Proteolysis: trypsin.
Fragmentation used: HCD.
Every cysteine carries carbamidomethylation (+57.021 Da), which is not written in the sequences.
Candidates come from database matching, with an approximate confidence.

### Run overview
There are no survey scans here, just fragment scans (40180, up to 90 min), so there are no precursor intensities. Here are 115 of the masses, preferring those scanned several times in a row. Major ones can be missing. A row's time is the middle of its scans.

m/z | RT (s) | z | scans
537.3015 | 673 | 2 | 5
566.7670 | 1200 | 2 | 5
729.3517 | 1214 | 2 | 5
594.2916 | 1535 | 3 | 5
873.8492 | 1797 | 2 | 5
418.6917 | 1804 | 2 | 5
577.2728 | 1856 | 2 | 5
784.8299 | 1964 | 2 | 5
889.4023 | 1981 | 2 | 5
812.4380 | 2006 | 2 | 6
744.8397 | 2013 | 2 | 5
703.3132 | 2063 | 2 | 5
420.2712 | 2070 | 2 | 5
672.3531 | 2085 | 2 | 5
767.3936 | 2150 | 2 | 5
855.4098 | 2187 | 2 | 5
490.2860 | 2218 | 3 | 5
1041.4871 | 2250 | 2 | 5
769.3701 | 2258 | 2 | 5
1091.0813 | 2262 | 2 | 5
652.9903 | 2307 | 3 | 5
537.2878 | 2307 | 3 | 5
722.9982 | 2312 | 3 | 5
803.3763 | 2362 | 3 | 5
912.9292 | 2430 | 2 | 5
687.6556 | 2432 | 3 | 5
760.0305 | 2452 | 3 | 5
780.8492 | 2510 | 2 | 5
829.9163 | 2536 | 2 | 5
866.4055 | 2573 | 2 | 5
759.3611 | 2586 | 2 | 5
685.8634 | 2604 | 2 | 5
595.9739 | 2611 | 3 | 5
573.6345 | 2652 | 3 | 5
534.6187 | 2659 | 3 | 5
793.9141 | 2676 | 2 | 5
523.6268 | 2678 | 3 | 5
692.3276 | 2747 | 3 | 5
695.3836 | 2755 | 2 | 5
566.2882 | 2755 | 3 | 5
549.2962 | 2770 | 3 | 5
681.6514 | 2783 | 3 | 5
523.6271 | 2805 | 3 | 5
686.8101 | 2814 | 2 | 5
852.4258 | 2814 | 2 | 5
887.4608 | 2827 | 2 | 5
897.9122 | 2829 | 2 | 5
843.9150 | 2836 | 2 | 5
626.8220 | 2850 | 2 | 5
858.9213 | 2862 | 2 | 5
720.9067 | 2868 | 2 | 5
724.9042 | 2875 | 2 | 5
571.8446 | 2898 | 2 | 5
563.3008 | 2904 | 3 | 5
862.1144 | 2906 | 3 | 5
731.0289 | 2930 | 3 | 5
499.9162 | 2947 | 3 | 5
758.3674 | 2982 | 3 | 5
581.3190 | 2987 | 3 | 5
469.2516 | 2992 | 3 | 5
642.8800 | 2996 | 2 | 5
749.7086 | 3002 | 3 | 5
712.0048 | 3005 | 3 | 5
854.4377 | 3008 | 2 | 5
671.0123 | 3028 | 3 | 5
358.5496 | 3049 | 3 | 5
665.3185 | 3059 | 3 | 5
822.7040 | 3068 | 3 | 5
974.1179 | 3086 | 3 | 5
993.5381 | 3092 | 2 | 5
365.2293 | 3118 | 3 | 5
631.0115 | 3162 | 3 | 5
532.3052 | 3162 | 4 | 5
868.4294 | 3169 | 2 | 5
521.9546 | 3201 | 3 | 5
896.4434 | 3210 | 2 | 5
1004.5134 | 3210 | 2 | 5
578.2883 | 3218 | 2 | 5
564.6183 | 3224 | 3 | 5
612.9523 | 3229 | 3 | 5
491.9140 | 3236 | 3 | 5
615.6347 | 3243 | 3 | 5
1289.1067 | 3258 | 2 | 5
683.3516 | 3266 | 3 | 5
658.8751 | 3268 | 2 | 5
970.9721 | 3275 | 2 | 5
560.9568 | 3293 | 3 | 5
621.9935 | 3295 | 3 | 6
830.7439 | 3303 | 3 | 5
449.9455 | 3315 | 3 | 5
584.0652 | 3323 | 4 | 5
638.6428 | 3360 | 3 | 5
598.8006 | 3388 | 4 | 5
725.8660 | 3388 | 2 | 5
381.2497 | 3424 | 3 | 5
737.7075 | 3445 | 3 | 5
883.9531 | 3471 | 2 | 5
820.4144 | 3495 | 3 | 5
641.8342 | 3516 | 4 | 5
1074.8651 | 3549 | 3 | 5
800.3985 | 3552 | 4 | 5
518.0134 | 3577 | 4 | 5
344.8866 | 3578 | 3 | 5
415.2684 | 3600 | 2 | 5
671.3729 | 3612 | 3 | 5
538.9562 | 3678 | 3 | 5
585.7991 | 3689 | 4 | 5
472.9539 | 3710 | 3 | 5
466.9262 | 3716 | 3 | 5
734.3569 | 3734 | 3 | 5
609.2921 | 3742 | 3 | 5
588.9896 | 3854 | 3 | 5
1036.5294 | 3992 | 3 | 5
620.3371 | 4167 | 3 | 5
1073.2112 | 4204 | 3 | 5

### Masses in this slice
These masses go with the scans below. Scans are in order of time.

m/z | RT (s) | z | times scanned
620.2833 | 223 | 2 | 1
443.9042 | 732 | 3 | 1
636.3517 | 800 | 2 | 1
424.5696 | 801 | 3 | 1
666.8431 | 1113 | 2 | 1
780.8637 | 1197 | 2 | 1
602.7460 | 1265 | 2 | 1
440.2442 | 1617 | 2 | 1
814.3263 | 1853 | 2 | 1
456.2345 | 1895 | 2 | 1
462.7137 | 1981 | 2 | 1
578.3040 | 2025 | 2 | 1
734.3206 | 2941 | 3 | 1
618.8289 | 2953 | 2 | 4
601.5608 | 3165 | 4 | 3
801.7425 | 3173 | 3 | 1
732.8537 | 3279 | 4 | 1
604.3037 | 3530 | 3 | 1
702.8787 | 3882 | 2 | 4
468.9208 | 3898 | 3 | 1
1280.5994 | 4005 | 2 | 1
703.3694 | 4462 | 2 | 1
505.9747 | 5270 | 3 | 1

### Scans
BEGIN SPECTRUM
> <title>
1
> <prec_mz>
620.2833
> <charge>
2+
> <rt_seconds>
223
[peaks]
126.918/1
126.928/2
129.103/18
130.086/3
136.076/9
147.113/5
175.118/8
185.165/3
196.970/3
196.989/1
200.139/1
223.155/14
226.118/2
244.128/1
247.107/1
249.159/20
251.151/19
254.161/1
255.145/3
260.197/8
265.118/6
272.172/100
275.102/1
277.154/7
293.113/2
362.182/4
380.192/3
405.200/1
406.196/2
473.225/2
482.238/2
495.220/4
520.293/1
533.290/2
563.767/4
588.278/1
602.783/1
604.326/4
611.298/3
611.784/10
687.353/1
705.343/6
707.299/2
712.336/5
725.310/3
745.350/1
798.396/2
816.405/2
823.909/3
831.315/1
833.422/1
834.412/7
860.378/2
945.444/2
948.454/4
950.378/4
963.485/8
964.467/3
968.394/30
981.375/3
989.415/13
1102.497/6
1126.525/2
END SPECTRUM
Top candidate: HLEDTEQN[Deamidated]PR
Assignment confidence: 99%
Matched peaks: {"175.118": "y1", "272.172": "y2", "745.350": "y6", "860.378": "y7", "989.415": "y8", "1102.497": "y9", "251.151": "b2", "380.192": "b3", "495.220": "b4", "725.310": "b6", "968.394": "b8", "254.161": "y2-18", "255.145": "y2-17", "362.182": "b3-18", "707.299": "b6-18", "950.378": "b8-18", "223.155": "a2"}

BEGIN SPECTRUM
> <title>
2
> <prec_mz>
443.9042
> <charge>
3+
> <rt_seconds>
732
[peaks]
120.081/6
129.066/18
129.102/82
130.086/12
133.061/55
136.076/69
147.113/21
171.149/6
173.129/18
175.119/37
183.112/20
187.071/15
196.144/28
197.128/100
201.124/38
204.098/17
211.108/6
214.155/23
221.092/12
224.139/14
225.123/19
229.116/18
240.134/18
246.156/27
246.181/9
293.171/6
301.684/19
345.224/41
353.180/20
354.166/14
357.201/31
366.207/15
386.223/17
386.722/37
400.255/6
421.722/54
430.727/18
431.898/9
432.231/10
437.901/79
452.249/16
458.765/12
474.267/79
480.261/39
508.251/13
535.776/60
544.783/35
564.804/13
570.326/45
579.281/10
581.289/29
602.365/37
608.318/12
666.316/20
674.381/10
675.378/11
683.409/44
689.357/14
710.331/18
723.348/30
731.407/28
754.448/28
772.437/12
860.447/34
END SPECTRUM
Top candidate: QIEVEEKEVAR
Assignment confidence: 99%
Matched peaks: {"175.119": "y1", "246.156": "y2", "345.224": "y3", "474.267": "y4", "602.365": "y5", "301.684": "y5^2", "731.407": "y6", "366.207": "y6^2", "860.447": "y7", "430.727": "y7^2", "480.261": "y8^2", "544.783": "y9^2", "293.171": "y5-17^2", "357.201": "y6-18^2", "421.722": "y7-18^2", "535.776": "y9-18^2", "224.139": "b2-18", "225.123": "b2-17", "353.180": "b3-18", "354.166": "b3-17", "452.249": "b4-18", "581.289": "b5-18", "710.331": "b6-18", "214.155": "a2", "437.901": "prec-18^3", "201.124": "int(EV-28)", "211.108": "int(EV-18)", "229.116": "int(EV)"}

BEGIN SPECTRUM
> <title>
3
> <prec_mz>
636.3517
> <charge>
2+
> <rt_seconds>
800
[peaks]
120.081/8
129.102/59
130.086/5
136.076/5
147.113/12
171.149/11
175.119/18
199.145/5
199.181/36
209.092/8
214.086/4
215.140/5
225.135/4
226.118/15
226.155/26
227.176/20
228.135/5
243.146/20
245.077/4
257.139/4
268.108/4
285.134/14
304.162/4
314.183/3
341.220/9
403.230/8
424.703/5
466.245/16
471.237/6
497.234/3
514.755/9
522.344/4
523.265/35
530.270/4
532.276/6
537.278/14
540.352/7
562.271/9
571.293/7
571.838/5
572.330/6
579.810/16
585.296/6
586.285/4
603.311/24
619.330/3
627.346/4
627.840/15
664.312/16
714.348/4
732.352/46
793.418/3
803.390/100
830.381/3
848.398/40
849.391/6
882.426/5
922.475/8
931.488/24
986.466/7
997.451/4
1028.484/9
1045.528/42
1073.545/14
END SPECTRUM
Top candidate: LLNKAEAEVER
Assignment confidence: 99%
Matched peaks: {"175.119": "y1", "304.162": "y2", "403.230": "y3", "532.276": "y4", "603.311": "y5", "732.352": "y6", "803.390": "y7", "931.488": "y8", "466.245": "y8^2", "1045.528": "y9", "523.265": "y9^2", "579.810": "y10^2", "227.176": "b2", "341.220": "b3", "540.352": "b5", "585.296": "y5-18", "586.285": "y5-17", "714.348": "y6-18", "514.755": "y9-17^2", "571.293": "y10-17^2", "522.344": "b5-18", "199.181": "a2", "627.346": "prec-18^2", "627.840": "prec-17^2", "228.135": "int(LN)", "243.146": "int(NK)", "314.183": "int(NKA)"}

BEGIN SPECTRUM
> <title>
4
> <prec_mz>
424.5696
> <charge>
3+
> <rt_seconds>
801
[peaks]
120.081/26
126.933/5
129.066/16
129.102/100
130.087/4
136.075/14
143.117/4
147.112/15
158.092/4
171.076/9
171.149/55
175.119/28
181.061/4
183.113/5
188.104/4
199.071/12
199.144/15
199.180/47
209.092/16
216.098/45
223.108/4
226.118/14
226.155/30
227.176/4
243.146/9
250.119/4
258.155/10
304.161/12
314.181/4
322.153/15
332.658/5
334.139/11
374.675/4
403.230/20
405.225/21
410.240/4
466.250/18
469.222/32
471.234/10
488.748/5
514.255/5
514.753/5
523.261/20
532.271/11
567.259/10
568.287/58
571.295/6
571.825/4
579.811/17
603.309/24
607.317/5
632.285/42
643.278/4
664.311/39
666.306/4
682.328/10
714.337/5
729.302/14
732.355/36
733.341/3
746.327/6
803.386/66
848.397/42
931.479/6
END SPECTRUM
The same neutral mass as scan 3, at another charge and at about the same time. Recurring here: that scan's y4, y5, y6, y7, y8, y8^2, y9^2 and y10^2.
Top candidate: LLNKAEAEVER
Assignment confidence: 99%
Matched peaks: {"175.119": "y1", "304.161": "y2", "403.230": "y3", "532.271": "y4", "603.309": "y5", "732.355": "y6", "803.386": "y7", "931.479": "y8", "466.250": "y8^2", "523.261": "y9^2", "579.811": "y10^2", "227.176": "b2", "158.092": "y1-17", "514.255": "y4-18", "714.337": "y6-18", "514.753": "y9-17^2", "571.295": "y10-17^2", "226.155": "b4-18^2", "199.180": "a2", "314.181": "int(NKA)"}

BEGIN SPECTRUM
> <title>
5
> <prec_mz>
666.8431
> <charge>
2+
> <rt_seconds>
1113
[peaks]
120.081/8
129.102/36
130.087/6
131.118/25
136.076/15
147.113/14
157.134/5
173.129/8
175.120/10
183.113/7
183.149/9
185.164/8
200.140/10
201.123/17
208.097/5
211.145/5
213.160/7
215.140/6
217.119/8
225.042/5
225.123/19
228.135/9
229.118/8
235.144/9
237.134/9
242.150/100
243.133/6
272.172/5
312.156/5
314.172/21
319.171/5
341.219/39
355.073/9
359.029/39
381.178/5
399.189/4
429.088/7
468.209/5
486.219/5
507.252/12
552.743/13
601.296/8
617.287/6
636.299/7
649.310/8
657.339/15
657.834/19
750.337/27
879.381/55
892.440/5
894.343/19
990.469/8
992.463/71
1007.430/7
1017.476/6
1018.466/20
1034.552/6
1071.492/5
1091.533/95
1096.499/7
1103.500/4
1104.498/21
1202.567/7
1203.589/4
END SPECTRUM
Top candidate: LQVIENESTGSR
Assignment confidence: 99%
Matched peaks: {"175.120": "y1", "319.171": "y3", "507.252": "y5", "636.299": "y6", "750.337": "y7", "879.381": "y8", "992.463": "y9", "1091.533": "y10", "242.150": "b2", "341.219": "b3", "1202.567": "y11-17", "601.296": "y11-18^2", "225.123": "b2-17", "657.834": "prec-18^2", "185.164": "int(VI-28)", "200.140": "int(QV-28)", "213.160": "int(VI)", "215.140": "int(IE-28)", "228.135": "int(QV)", "243.133": "int(IE)", "486.219": "int(IENE)"}

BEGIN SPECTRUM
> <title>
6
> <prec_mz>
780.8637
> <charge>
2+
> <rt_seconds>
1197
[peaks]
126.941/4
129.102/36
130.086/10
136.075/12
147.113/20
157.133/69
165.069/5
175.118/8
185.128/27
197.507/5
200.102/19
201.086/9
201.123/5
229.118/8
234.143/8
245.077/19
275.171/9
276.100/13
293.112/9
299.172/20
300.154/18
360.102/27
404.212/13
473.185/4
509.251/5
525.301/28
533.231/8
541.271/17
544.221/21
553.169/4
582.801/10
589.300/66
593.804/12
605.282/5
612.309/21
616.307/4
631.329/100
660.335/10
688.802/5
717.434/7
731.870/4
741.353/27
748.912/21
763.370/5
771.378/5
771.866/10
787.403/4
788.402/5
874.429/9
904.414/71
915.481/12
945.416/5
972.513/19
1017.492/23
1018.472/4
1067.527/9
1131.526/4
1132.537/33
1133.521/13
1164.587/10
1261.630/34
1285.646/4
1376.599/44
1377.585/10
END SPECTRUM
Top candidate: AIDEDIYEAHEGAK
Assignment confidence: 99%
Matched peaks: {"147.113": "y1", "275.171": "y3", "404.212": "y4", "541.271": "y5", "612.309": "y6", "741.353": "y7", "904.414": "y8", "1017.492": "y9", "509.251": "y9^2", "1132.537": "y10", "1376.599": "y12", "688.802": "y12^2", "185.128": "b2", "300.154": "b3", "544.221": "b5", "129.102": "y1-18", "130.086": "y1-17", "201.123": "y2-17", "157.133": "a2", "771.866": "prec-18^2", "201.086": "int(EA)", "229.118": "int(ID)", "245.077": "int(DE)", "293.112": "int(YE)", "360.102": "int(DED)", "473.185": "int(IDED)", "136.075": "Imm-Y"}

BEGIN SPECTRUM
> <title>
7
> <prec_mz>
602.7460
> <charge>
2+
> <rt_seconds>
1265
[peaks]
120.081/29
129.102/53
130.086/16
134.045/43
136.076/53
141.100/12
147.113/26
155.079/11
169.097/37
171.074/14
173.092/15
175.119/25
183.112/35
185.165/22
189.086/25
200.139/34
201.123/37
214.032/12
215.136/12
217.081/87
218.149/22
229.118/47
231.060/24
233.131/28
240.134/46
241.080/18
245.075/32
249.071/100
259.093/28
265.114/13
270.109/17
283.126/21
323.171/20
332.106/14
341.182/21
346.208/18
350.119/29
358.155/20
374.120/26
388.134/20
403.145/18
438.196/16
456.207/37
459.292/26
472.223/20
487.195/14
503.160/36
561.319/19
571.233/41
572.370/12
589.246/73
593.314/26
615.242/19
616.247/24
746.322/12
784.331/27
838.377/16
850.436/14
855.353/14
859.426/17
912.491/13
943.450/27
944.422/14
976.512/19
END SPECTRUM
Top candidate: IDEEEPAATDD
Assignment confidence: 99%
Matched peaks: {"134.045": "y1", "249.071": "y2", "350.119": "y3", "589.246": "y6", "229.118": "b2", "616.247": "b5", "784.331": "b7", "231.060": "y2-18", "332.106": "y3-18", "403.145": "y4-18", "571.233": "y6-18", "201.123": "a2", "240.134": "int(PAA)", "341.182": "int(PAAT)", "374.120": "int(DEE)", "388.134": "int(EEE)", "456.207": "int(PAATD)", "503.160": "int(DEEE)"}

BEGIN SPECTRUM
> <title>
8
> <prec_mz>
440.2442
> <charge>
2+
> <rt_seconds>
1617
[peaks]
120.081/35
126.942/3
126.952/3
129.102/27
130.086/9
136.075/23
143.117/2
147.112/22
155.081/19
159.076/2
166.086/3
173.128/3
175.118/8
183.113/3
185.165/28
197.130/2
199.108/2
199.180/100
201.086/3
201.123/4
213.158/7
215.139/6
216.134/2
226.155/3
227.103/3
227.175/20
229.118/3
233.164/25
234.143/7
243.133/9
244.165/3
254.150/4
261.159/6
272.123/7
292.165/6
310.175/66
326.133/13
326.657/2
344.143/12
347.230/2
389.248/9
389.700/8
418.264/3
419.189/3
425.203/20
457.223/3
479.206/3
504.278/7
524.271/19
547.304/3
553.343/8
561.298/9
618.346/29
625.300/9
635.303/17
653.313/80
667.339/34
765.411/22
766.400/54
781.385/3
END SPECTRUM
Top candidate: LLEVDYK
Assignment confidence: 98%
Matched peaks: {"147.112": "y1", "310.175": "y2", "425.203": "y3", "524.271": "y4", "653.313": "y5", "766.400": "y6", "227.175": "b2", "129.102": "y1-18", "130.086": "y1-17", "292.165": "y2-18", "635.303": "y5-18", "199.180": "a2", "201.123": "int(EV-28)", "215.139": "int(LE-28)", "229.118": "int(EV)", "243.133": "int(LE)", "326.133": "int(EVD-18)", "344.143": "int(EVD)", "136.075": "Imm-Y"}
Looks chimeric with: IFAEALSK [z=2] - y2 234.143, b2 261.159, y3 347.230, y4 418.264, y5 547.304, y6 618.346, y7 765.411

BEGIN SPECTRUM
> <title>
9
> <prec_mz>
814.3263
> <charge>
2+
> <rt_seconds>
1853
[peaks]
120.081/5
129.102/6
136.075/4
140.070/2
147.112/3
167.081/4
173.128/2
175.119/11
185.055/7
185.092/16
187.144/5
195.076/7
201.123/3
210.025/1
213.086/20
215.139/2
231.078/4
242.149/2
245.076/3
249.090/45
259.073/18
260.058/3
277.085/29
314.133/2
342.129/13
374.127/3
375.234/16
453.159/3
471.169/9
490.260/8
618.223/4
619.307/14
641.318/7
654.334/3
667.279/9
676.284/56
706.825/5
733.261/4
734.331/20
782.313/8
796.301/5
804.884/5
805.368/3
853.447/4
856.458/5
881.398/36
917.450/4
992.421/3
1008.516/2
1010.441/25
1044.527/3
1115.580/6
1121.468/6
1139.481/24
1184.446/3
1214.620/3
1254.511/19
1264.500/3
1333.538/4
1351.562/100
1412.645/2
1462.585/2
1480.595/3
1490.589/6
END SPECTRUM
Top candidate: M[Oxidation]EPDEEFDEDSLR
Assignment confidence: 99%
Matched peaks: {"175.119": "y1", "375.234": "y3", "490.260": "y4", "619.307": "y5", "734.331": "y6", "881.398": "y7", "1010.441": "y8", "1139.481": "y9", "1254.511": "y10", "1351.562": "y11", "676.284": "y11^2", "1480.595": "y12", "277.085": "b2", "992.421": "y8-18", "1121.468": "y9-18", "667.279": "y11-18^2", "1462.585": "y12-18", "213.086": "b2-64", "259.073": "b2-18", "249.090": "a2", "173.128": "int(SL-28)", "201.123": "int(SL)", "245.076": "int(DE)", "342.129": "int(EPD)", "471.169": "int(EPDE)", "120.081": "Imm-F"}

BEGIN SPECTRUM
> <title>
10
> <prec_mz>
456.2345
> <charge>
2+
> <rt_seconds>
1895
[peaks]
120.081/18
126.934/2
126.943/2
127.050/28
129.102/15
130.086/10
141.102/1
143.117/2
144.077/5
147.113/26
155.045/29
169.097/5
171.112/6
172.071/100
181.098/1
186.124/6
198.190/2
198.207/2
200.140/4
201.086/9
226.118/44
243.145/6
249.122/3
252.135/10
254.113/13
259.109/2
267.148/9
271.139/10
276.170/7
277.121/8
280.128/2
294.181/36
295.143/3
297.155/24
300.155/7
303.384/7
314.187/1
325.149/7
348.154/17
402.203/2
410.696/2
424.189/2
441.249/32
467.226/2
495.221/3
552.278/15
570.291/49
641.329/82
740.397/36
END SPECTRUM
Top candidate: GNVAEFFK
Assignment confidence: 99%
Matched peaks: {"147.113": "y1", "294.181": "y2", "441.249": "y3", "570.291": "y4", "641.329": "y5", "740.397": "y6", "172.071": "b2", "271.139": "b3", "129.102": "y1-18", "130.086": "y1-17", "276.170": "y2-18", "552.278": "y4-18", "155.045": "b2-17", "254.113": "b3-17", "325.149": "b4-17", "144.077": "a2", "243.145": "a3", "143.117": "int(VA-28)", "171.112": "int(VA)", "201.086": "int(AE)", "249.122": "int(EF-28)", "259.109": "int(EF-18)", "267.148": "int(FF-28)", "277.121": "int(EF)", "295.143": "int(FF)", "300.155": "int(VAE)", "348.154": "int(AEF)", "424.189": "int(EFF)", "495.221": "int(AEFF)", "120.081": "Imm-F"}

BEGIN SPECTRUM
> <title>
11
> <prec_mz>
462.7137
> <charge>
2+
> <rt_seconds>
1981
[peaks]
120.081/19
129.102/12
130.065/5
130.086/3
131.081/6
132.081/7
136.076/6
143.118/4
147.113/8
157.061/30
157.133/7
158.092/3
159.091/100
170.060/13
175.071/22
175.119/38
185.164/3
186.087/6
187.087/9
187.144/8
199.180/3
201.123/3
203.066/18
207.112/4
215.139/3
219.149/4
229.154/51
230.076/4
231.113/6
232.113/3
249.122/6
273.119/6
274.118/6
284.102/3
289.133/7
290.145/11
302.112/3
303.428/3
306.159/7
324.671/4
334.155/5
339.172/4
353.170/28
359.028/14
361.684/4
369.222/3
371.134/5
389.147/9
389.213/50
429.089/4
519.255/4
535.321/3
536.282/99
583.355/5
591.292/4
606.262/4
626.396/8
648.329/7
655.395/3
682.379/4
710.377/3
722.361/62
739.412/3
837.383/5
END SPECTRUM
Top candidate: SDWFVDR
Assignment confidence: 99%
Matched peaks: {"175.119": "y1", "290.145": "y2", "389.213": "y3", "536.282": "y4", "722.361": "y5", "361.684": "y5^2", "837.383": "y6", "203.066": "b2", "389.147": "b3", "158.092": "y1-17", "273.119": "y2-17", "519.255": "y4-17", "353.170": "y5-17^2", "371.134": "b3-18", "175.071": "a2", "274.118": "int(DW-28)", "302.112": "int(DW)", "306.159": "int(WF-28)", "334.155": "int(WF)", "120.081": "Imm-F", "159.091": "Imm-W"}

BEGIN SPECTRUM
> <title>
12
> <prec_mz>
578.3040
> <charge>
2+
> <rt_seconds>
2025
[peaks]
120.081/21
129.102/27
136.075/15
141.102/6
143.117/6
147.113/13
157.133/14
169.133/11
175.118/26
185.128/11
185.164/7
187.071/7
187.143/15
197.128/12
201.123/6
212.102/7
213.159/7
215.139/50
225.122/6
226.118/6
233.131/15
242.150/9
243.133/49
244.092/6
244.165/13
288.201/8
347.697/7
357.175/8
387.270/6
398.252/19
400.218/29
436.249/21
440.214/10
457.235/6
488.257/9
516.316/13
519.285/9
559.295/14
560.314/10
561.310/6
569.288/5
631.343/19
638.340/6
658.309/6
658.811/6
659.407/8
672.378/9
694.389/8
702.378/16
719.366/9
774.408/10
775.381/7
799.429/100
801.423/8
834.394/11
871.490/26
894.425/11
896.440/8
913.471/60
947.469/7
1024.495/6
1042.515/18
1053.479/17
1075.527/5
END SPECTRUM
Top candidate: IENPADEVLR
Assignment confidence: 99%
Matched peaks: {"175.118": "y1", "288.201": "y2", "387.270": "y3", "516.316": "y4", "631.343": "y5", "702.378": "y6", "799.429": "y7", "400.218": "y7^2", "913.471": "y8", "457.235": "y8^2", "1042.515": "y9", "243.133": "b2", "357.175": "b3", "896.440": "y8-17", "1024.495": "y9-18", "225.122": "b2-18", "215.139": "a2", "185.164": "int(VL-28)", "187.071": "int(AD)", "212.102": "int(NP)", "213.159": "int(VL)", "244.092": "int(EN)"}

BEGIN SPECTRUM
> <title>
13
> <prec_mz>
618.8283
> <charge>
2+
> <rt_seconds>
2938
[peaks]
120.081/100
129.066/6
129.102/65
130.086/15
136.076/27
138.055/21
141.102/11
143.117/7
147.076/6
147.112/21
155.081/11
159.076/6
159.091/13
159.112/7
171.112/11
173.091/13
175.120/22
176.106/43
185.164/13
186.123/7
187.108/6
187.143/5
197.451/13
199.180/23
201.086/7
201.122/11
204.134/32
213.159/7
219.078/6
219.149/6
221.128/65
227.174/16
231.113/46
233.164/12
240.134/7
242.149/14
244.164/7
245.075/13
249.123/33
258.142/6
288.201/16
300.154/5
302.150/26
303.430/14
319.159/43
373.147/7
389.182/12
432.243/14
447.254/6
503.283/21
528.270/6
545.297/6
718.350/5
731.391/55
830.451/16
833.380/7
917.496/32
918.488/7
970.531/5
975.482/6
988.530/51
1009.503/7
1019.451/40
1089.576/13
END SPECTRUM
Top candidate: FTASVLDALN[Deamidated]GK
Assignment confidence: 99%
Matched peaks: {"147.112": "y1", "204.134": "y2", "319.159": "y3", "432.243": "y4", "503.283": "y5", "731.391": "y7", "830.451": "y8", "917.496": "y9", "988.530": "y10", "1089.576": "y11", "545.297": "y11^2", "249.123": "b2", "918.488": "b9", "129.102": "y1-18", "130.086": "y1-17", "186.123": "y2-18", "187.108": "y2-17", "970.531": "y10-18", "231.113": "b2-18", "302.150": "b3-18", "389.182": "b4-18", "221.128": "a2", "155.081": "int(TA-18)", "159.076": "int(AS)", "173.091": "int(TA)", "185.164": "int(VL-28)", "213.159": "int(VL)", "240.134": "int(ASV-18)", "258.142": "int(ASV)", "300.154": "int(LDA)", "120.081": "Imm-F"}

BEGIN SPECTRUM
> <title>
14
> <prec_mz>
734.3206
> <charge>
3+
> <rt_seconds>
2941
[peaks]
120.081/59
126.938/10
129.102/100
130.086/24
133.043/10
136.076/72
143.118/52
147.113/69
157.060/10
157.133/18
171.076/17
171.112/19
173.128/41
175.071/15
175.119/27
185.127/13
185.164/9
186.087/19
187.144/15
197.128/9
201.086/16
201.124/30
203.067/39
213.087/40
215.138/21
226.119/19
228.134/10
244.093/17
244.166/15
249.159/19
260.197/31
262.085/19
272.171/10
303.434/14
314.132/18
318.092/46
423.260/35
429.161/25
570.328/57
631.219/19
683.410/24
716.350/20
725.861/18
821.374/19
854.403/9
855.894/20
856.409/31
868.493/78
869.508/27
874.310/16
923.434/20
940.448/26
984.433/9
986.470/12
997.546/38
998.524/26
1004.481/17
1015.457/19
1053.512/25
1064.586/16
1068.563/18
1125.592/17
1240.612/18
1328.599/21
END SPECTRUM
Top candidate: SDDPDTDQSN[Deamidated]GAEGQIFYLK
Assignment confidence: 90%
Matched peaks: {"147.113": "y1", "260.197": "y2", "423.260": "y3", "570.328": "y4", "683.410": "y5", "868.493": "y7", "997.546": "y8", "1068.563": "y9", "1125.592": "y10", "1240.612": "y11", "203.067": "b2", "318.092": "b3", "631.219": "b6", "874.310": "b8", "129.102": "y1-18", "130.086": "y1-17", "175.071": "a2", "186.087": "int(GQ)", "201.086": "int(AE)", "213.087": "int(DP)", "244.093": "int(DQ)", "314.132": "int(PDT)", "429.161": "int(DPDT)", "120.081": "Imm-F", "136.076": "Imm-Y"}

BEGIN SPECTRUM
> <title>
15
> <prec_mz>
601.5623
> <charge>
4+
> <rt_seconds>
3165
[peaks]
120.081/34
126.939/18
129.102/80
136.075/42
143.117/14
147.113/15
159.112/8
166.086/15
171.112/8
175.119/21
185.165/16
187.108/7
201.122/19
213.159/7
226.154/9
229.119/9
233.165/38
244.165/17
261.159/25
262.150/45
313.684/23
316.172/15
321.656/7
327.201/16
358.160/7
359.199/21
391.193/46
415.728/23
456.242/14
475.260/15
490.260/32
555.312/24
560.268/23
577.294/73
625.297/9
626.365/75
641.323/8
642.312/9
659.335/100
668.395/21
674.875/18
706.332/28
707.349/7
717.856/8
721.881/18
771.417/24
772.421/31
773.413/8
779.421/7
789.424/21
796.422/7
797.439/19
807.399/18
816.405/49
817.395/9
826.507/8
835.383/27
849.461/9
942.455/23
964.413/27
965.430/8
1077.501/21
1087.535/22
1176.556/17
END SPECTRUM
Top candidate: TKESNVLPTKEVIEEESVESR
Assignment confidence: 99%
Matched peaks: {"175.119": "y1", "262.150": "y2", "391.193": "y3", "490.260": "y4", "577.294": "y5", "706.332": "y6", "835.383": "y7", "964.413": "y8", "1077.501": "y9", "1176.556": "y10", "816.405": "y14^2", "1087.535": "y19^2", "359.199": "b3", "560.268": "b5", "659.335": "b6", "772.421": "b7", "849.461": "b15^2", "807.399": "y14-18^2", "641.323": "b6-18", "642.312": "b6-17", "321.656": "b6-17^2", "159.112": "int(SV-28)", "185.165": "int(VL-28)", "187.108": "int(SV)", "201.122": "int(EV-28)", "213.159": "int(VL)", "229.119": "int(EV)", "327.201": "int(NVL)", "456.242": "int(PTKE)", "555.312": "int(PTKEV)", "668.395": "int(PTKEVI)"}

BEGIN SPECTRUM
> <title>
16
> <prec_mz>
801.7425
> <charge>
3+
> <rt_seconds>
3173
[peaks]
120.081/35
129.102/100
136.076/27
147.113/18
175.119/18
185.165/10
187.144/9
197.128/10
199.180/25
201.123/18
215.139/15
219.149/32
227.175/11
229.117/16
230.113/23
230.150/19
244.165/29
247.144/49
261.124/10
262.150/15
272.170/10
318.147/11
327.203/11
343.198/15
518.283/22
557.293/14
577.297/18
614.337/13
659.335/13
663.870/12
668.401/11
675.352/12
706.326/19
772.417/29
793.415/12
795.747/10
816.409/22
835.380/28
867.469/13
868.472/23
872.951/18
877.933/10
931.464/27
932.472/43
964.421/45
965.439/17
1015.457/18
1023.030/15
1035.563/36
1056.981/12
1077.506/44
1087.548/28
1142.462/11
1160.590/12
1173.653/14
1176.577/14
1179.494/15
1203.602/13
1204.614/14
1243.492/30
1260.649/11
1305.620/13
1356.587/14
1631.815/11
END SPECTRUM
The same neutral mass as scan 15, in a different charge state and at about the same time. The peaks in common include that scan's y2, y5, y7, y8, y9, y10, y14^2 and y19^2.
Top candidate: TKESNVLPTKEVIEEESVESR
Assignment confidence: 90%
Matched peaks: {"175.119": "y1", "262.150": "y2", "577.297": "y5", "835.380": "y7", "964.421": "y8", "1077.506": "y9", "1176.577": "y10", "1305.620": "y11", "1631.815": "y14", "816.409": "y14^2", "872.951": "y15^2", "1023.030": "y18^2", "1087.548": "y19^2", "230.150": "b2", "659.335": "b6", "772.417": "b7", "614.337": "b11^2", "663.870": "b12^2", "795.747": "prec-18^3", "327.203": "int(NVL)", "668.401": "int(PTKEVI)"}

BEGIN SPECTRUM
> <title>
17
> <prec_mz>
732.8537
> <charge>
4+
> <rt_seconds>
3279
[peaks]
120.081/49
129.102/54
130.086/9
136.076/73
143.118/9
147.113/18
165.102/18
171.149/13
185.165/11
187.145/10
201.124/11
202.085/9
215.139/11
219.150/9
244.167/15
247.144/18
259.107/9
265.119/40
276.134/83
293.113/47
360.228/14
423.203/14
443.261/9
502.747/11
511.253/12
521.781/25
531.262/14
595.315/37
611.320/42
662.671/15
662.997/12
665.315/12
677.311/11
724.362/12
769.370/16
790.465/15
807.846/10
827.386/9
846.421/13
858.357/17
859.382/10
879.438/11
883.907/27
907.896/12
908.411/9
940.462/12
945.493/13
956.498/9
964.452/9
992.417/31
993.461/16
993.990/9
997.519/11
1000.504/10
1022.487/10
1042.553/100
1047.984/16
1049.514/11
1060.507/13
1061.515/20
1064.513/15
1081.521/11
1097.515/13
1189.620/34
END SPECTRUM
Top candidate: YEVTNKVGSALNDALDANSDKDSTSSVK
Assignment confidence: 90%
Matched peaks: {"147.113": "y1", "677.311": "y13^2", "769.370": "y15^2", "883.907": "y17^2", "1047.984": "y21^2", "1097.515": "y22^2", "846.421": "y25^3", "879.438": "y26^3", "293.113": "b2", "1049.514": "b10", "129.102": "y1-18", "130.086": "y1-17", "265.119": "a2", "443.261": "int(VTNK)", "136.076": "Imm-Y"}

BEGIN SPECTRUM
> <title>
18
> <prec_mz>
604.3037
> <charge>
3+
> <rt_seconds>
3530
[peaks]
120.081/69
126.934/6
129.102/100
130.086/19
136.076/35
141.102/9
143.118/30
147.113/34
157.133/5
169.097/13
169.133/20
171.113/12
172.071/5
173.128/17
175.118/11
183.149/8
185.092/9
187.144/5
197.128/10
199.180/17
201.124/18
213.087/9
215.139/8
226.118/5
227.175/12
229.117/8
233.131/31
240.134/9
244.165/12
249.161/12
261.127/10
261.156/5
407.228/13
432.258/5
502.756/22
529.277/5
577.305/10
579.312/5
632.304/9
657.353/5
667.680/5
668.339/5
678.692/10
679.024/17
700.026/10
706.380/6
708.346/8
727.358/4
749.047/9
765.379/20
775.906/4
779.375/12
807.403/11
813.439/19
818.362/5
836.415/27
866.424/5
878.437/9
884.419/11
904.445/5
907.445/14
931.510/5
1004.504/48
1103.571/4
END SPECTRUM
Top candidate: M[Oxidation]LDGFKVPAAGEDFAVK
Assignment confidence: 99%
Matched peaks: {"147.113": "y1", "579.312": "y5", "765.379": "y7", "836.415": "y8", "907.445": "y9", "1004.504": "y10", "502.756": "y10^2", "775.906": "y15^2", "261.127": "b2", "708.346": "b6", "807.403": "b7", "904.445": "b8", "1103.571": "b11", "129.102": "y1-18", "130.086": "y1-17", "197.128": "b2-64", "233.131": "a2", "240.134": "int(PAA)", "432.258": "int(GFKV)", "120.081": "Imm-F"}

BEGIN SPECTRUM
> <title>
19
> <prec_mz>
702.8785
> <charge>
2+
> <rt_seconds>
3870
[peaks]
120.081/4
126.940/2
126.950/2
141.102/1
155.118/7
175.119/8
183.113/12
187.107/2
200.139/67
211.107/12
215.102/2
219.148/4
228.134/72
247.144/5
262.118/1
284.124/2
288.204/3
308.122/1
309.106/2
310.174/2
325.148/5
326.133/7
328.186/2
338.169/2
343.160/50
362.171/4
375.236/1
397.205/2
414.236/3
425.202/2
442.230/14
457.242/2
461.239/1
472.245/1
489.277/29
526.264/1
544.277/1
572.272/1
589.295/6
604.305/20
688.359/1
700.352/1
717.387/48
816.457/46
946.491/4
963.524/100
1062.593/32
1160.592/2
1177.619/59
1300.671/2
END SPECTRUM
Top candidate: NLDVFVLDNSLR
Assignment confidence: 99%
Matched peaks: {"175.119": "y1", "288.204": "y2", "375.236": "y3", "489.277": "y4", "604.305": "y5", "717.387": "y6", "816.457": "y7", "963.524": "y8", "1062.593": "y9", "1177.619": "y10", "228.134": "b2", "343.160": "b3", "442.230": "b4", "589.295": "b5", "688.359": "b6", "946.491": "y8-17", "1160.592": "y10-17", "211.107": "b2-17", "325.148": "b3-18", "326.133": "b3-17", "425.202": "b4-17", "572.272": "b5-17", "200.139": "a2", "414.236": "a4", "187.107": "int(DV-28)", "215.102": "int(DV)", "219.148": "int(VF-28)", "247.144": "int(VF)", "328.186": "int(LDV)", "362.171": "int(DVF)", "461.239": "int(DVFV)", "120.081": "Imm-F"}

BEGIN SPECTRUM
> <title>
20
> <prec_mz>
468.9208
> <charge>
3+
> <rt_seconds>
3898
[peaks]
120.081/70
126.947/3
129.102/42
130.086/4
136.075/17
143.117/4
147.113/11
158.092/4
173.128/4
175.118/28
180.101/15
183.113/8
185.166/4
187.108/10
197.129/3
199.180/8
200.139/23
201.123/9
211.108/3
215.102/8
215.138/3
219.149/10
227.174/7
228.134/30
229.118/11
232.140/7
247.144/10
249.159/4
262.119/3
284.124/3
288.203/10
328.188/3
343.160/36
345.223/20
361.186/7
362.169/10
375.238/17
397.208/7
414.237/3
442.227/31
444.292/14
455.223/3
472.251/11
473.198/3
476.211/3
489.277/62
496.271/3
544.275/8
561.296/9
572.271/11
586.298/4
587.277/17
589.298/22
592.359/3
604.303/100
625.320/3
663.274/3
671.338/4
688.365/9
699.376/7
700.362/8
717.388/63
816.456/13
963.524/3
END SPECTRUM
The same neutral mass as scan 19, at another charge and at about the same time. The peaks in common include that scan's y1, y2, y3, y4, y5, y6, y7 and y8.
Top candidate: NLDVFVLDNSLR
Assignment confidence: 99%
Matched peaks: {"175.118": "y1", "288.203": "y2", "375.238": "y3", "489.277": "y4", "604.303": "y5", "717.388": "y6", "816.456": "y7", "963.524": "y8", "228.134": "b2", "343.160": "b3", "442.227": "b4", "589.298": "b5", "688.365": "b6", "158.092": "y1-17", "472.251": "y4-17", "586.298": "y5-18", "587.277": "y5-17", "699.376": "y6-18", "700.362": "y6-17", "211.108": "b2-17", "572.271": "b5-17", "671.338": "b6-17", "200.139": "a2", "414.237": "a4", "173.128": "int(SL-28)", "183.113": "int(SL-18)", "187.108": "int(DV-28)", "201.123": "int(SL)", "215.102": "int(DV)", "219.149": "int(VF-28)", "229.118": "int(LD)", "247.144": "int(VF)", "328.188": "int(LDV)", "362.169": "int(DVF)", "120.081": "Imm-F"}

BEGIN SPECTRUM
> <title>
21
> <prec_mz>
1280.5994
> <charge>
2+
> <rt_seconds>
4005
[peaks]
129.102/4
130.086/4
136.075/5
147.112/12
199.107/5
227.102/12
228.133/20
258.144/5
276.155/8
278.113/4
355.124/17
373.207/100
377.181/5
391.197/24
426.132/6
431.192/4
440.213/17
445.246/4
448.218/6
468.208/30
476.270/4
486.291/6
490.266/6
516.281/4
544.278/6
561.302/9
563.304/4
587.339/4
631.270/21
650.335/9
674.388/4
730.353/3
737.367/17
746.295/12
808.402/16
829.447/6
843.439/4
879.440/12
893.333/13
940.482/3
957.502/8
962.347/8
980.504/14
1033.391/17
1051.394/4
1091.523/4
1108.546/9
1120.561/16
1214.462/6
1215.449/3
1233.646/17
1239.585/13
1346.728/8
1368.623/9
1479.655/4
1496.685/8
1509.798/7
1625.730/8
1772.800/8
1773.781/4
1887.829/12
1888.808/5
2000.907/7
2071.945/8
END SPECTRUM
Top candidate: [Gln->pyro-Glu]-QQDLYDM[Oxidation]SAYILYQNQTIPEK
Assignment confidence: 99%
Matched peaks: {"147.112": "y1", "276.155": "y2", "373.207": "y3", "486.291": "y4", "587.339": "y5", "829.447": "y7", "957.502": "y8", "1120.561": "y9", "1233.646": "y10", "1346.728": "y11", "1509.798": "y12", "355.124": "b3", "468.208": "b4", "631.270": "b5", "746.295": "b6", "893.333": "b7", "1051.394": "b9", "1214.462": "b10", "129.102": "y1-18", "130.086": "y1-17", "258.144": "y2-18", "962.347": "b8-18", "1033.391": "b9-18", "440.213": "a4", "199.107": "int(PE-28)", "227.102": "int(PE)", "426.132": "int(YDM[Oxidation])", "136.075": "Imm-Y"}
Looks chimeric with: LNYVALDFEQEMQTAASSSSLEK [z=2] - b2 228.133, b3 391.197, y4 476.270, b4 490.266, b5 561.302, y5 563.304, y6 650.335, b6 674.388, y7 737.367, y8 808.402, y9 879.440, y11 1108.546, y12 1239.585, y13 1368.623, y14 1496.685, y15 1625.730, y16 1772.800, y17 1887.829, y18 2000.907, y19 2071.945

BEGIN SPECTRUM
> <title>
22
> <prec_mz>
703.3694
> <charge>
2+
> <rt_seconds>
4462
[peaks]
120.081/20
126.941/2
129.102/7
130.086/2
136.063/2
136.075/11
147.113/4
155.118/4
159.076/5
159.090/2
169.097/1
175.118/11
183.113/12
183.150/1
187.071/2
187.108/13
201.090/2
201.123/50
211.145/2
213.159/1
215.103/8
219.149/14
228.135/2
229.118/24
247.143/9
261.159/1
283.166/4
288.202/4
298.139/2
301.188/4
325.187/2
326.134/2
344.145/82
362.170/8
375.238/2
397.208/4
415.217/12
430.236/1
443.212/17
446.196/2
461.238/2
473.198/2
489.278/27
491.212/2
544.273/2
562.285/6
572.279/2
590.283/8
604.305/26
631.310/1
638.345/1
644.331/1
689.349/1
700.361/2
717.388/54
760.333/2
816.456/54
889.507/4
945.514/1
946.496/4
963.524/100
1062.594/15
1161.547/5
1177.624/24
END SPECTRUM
Relative to scan 19, the neutral mass is about 0.98 Da heavier. The peaks in common include scan 19's y3, y4, y5, y6, y7, y8, y9 and y10. Shifted by that mass: that scan's b2 to 229.118, b3 to 344.145, b4 to 443.212, b5 to 590.283, b6 to 689.349.
Top candidate: N[Deamidated]LDVFVLDNSLR
Assignment confidence: 99%
Matched peaks: {"175.118": "y1", "288.202": "y2", "375.238": "y3", "489.278": "y4", "604.305": "y5", "717.388": "y6", "816.456": "y7", "963.524": "y8", "1062.594": "y9", "1177.624": "y10", "229.118": "b2", "344.145": "b3", "443.212": "b4", "590.283": "b5", "689.349": "b6", "700.361": "y6-17", "945.514": "y8-18", "946.496": "y8-17", "326.134": "b3-18", "201.123": "a2", "415.217": "a4", "562.285": "a5", "187.108": "int(DV-28)", "213.159": "int(VL)", "215.103": "int(DV)", "219.149": "int(VF-28)", "247.143": "int(VF)", "362.170": "int(DVF)", "461.238": "int(DVFV)", "120.081": "Imm-F"}

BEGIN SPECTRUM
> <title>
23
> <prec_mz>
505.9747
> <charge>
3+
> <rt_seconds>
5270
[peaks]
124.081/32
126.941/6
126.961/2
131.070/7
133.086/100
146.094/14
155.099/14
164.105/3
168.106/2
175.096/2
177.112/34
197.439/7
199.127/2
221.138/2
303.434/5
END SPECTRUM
Top candidate: unidentified

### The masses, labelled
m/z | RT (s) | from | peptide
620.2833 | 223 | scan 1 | HLEDTEQN[Deamidated]PR
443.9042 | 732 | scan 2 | QIEVEEKEVAR
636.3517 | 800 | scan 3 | LLNKAEAEVER
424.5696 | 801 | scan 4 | LLNKAEAEVER
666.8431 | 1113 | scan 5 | LQVIENESTGSR
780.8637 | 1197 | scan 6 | AIDEDIYEAHEGAK
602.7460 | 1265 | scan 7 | IDEEEPAATDD
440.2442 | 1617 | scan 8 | LLEVDYK
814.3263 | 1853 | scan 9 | M[Oxidation]EPDEEFDEDSLR
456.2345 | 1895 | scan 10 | GNVAEFFK
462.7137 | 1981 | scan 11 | SDWFVDR
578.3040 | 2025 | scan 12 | IENPADEVLR
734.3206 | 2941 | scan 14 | SDDPDTDQSN[Deamidated]GAEGQIFYLK
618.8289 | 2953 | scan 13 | FTASVLDALN[Deamidated]GK
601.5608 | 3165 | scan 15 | TKESNVLPTKEVIEEESVESR
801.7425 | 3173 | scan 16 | TKESNVLPTKEVIEEESVESR
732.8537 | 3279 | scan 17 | YEVTNKVGSALNDALDANSDKDSTSSVK
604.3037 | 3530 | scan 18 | M[Oxidation]LDGFKVPAAGEDFAVK
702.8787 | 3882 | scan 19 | NLDVFVLDNSLR
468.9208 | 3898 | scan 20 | NLDVFVLDNSLR
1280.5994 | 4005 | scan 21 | [Gln->pyro-Glu]-QQDLYDM[Oxidation]SAYILYQNQTIPEK
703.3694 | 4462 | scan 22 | N[Deamidated]LDVFVLDNSLR
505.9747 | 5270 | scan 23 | no label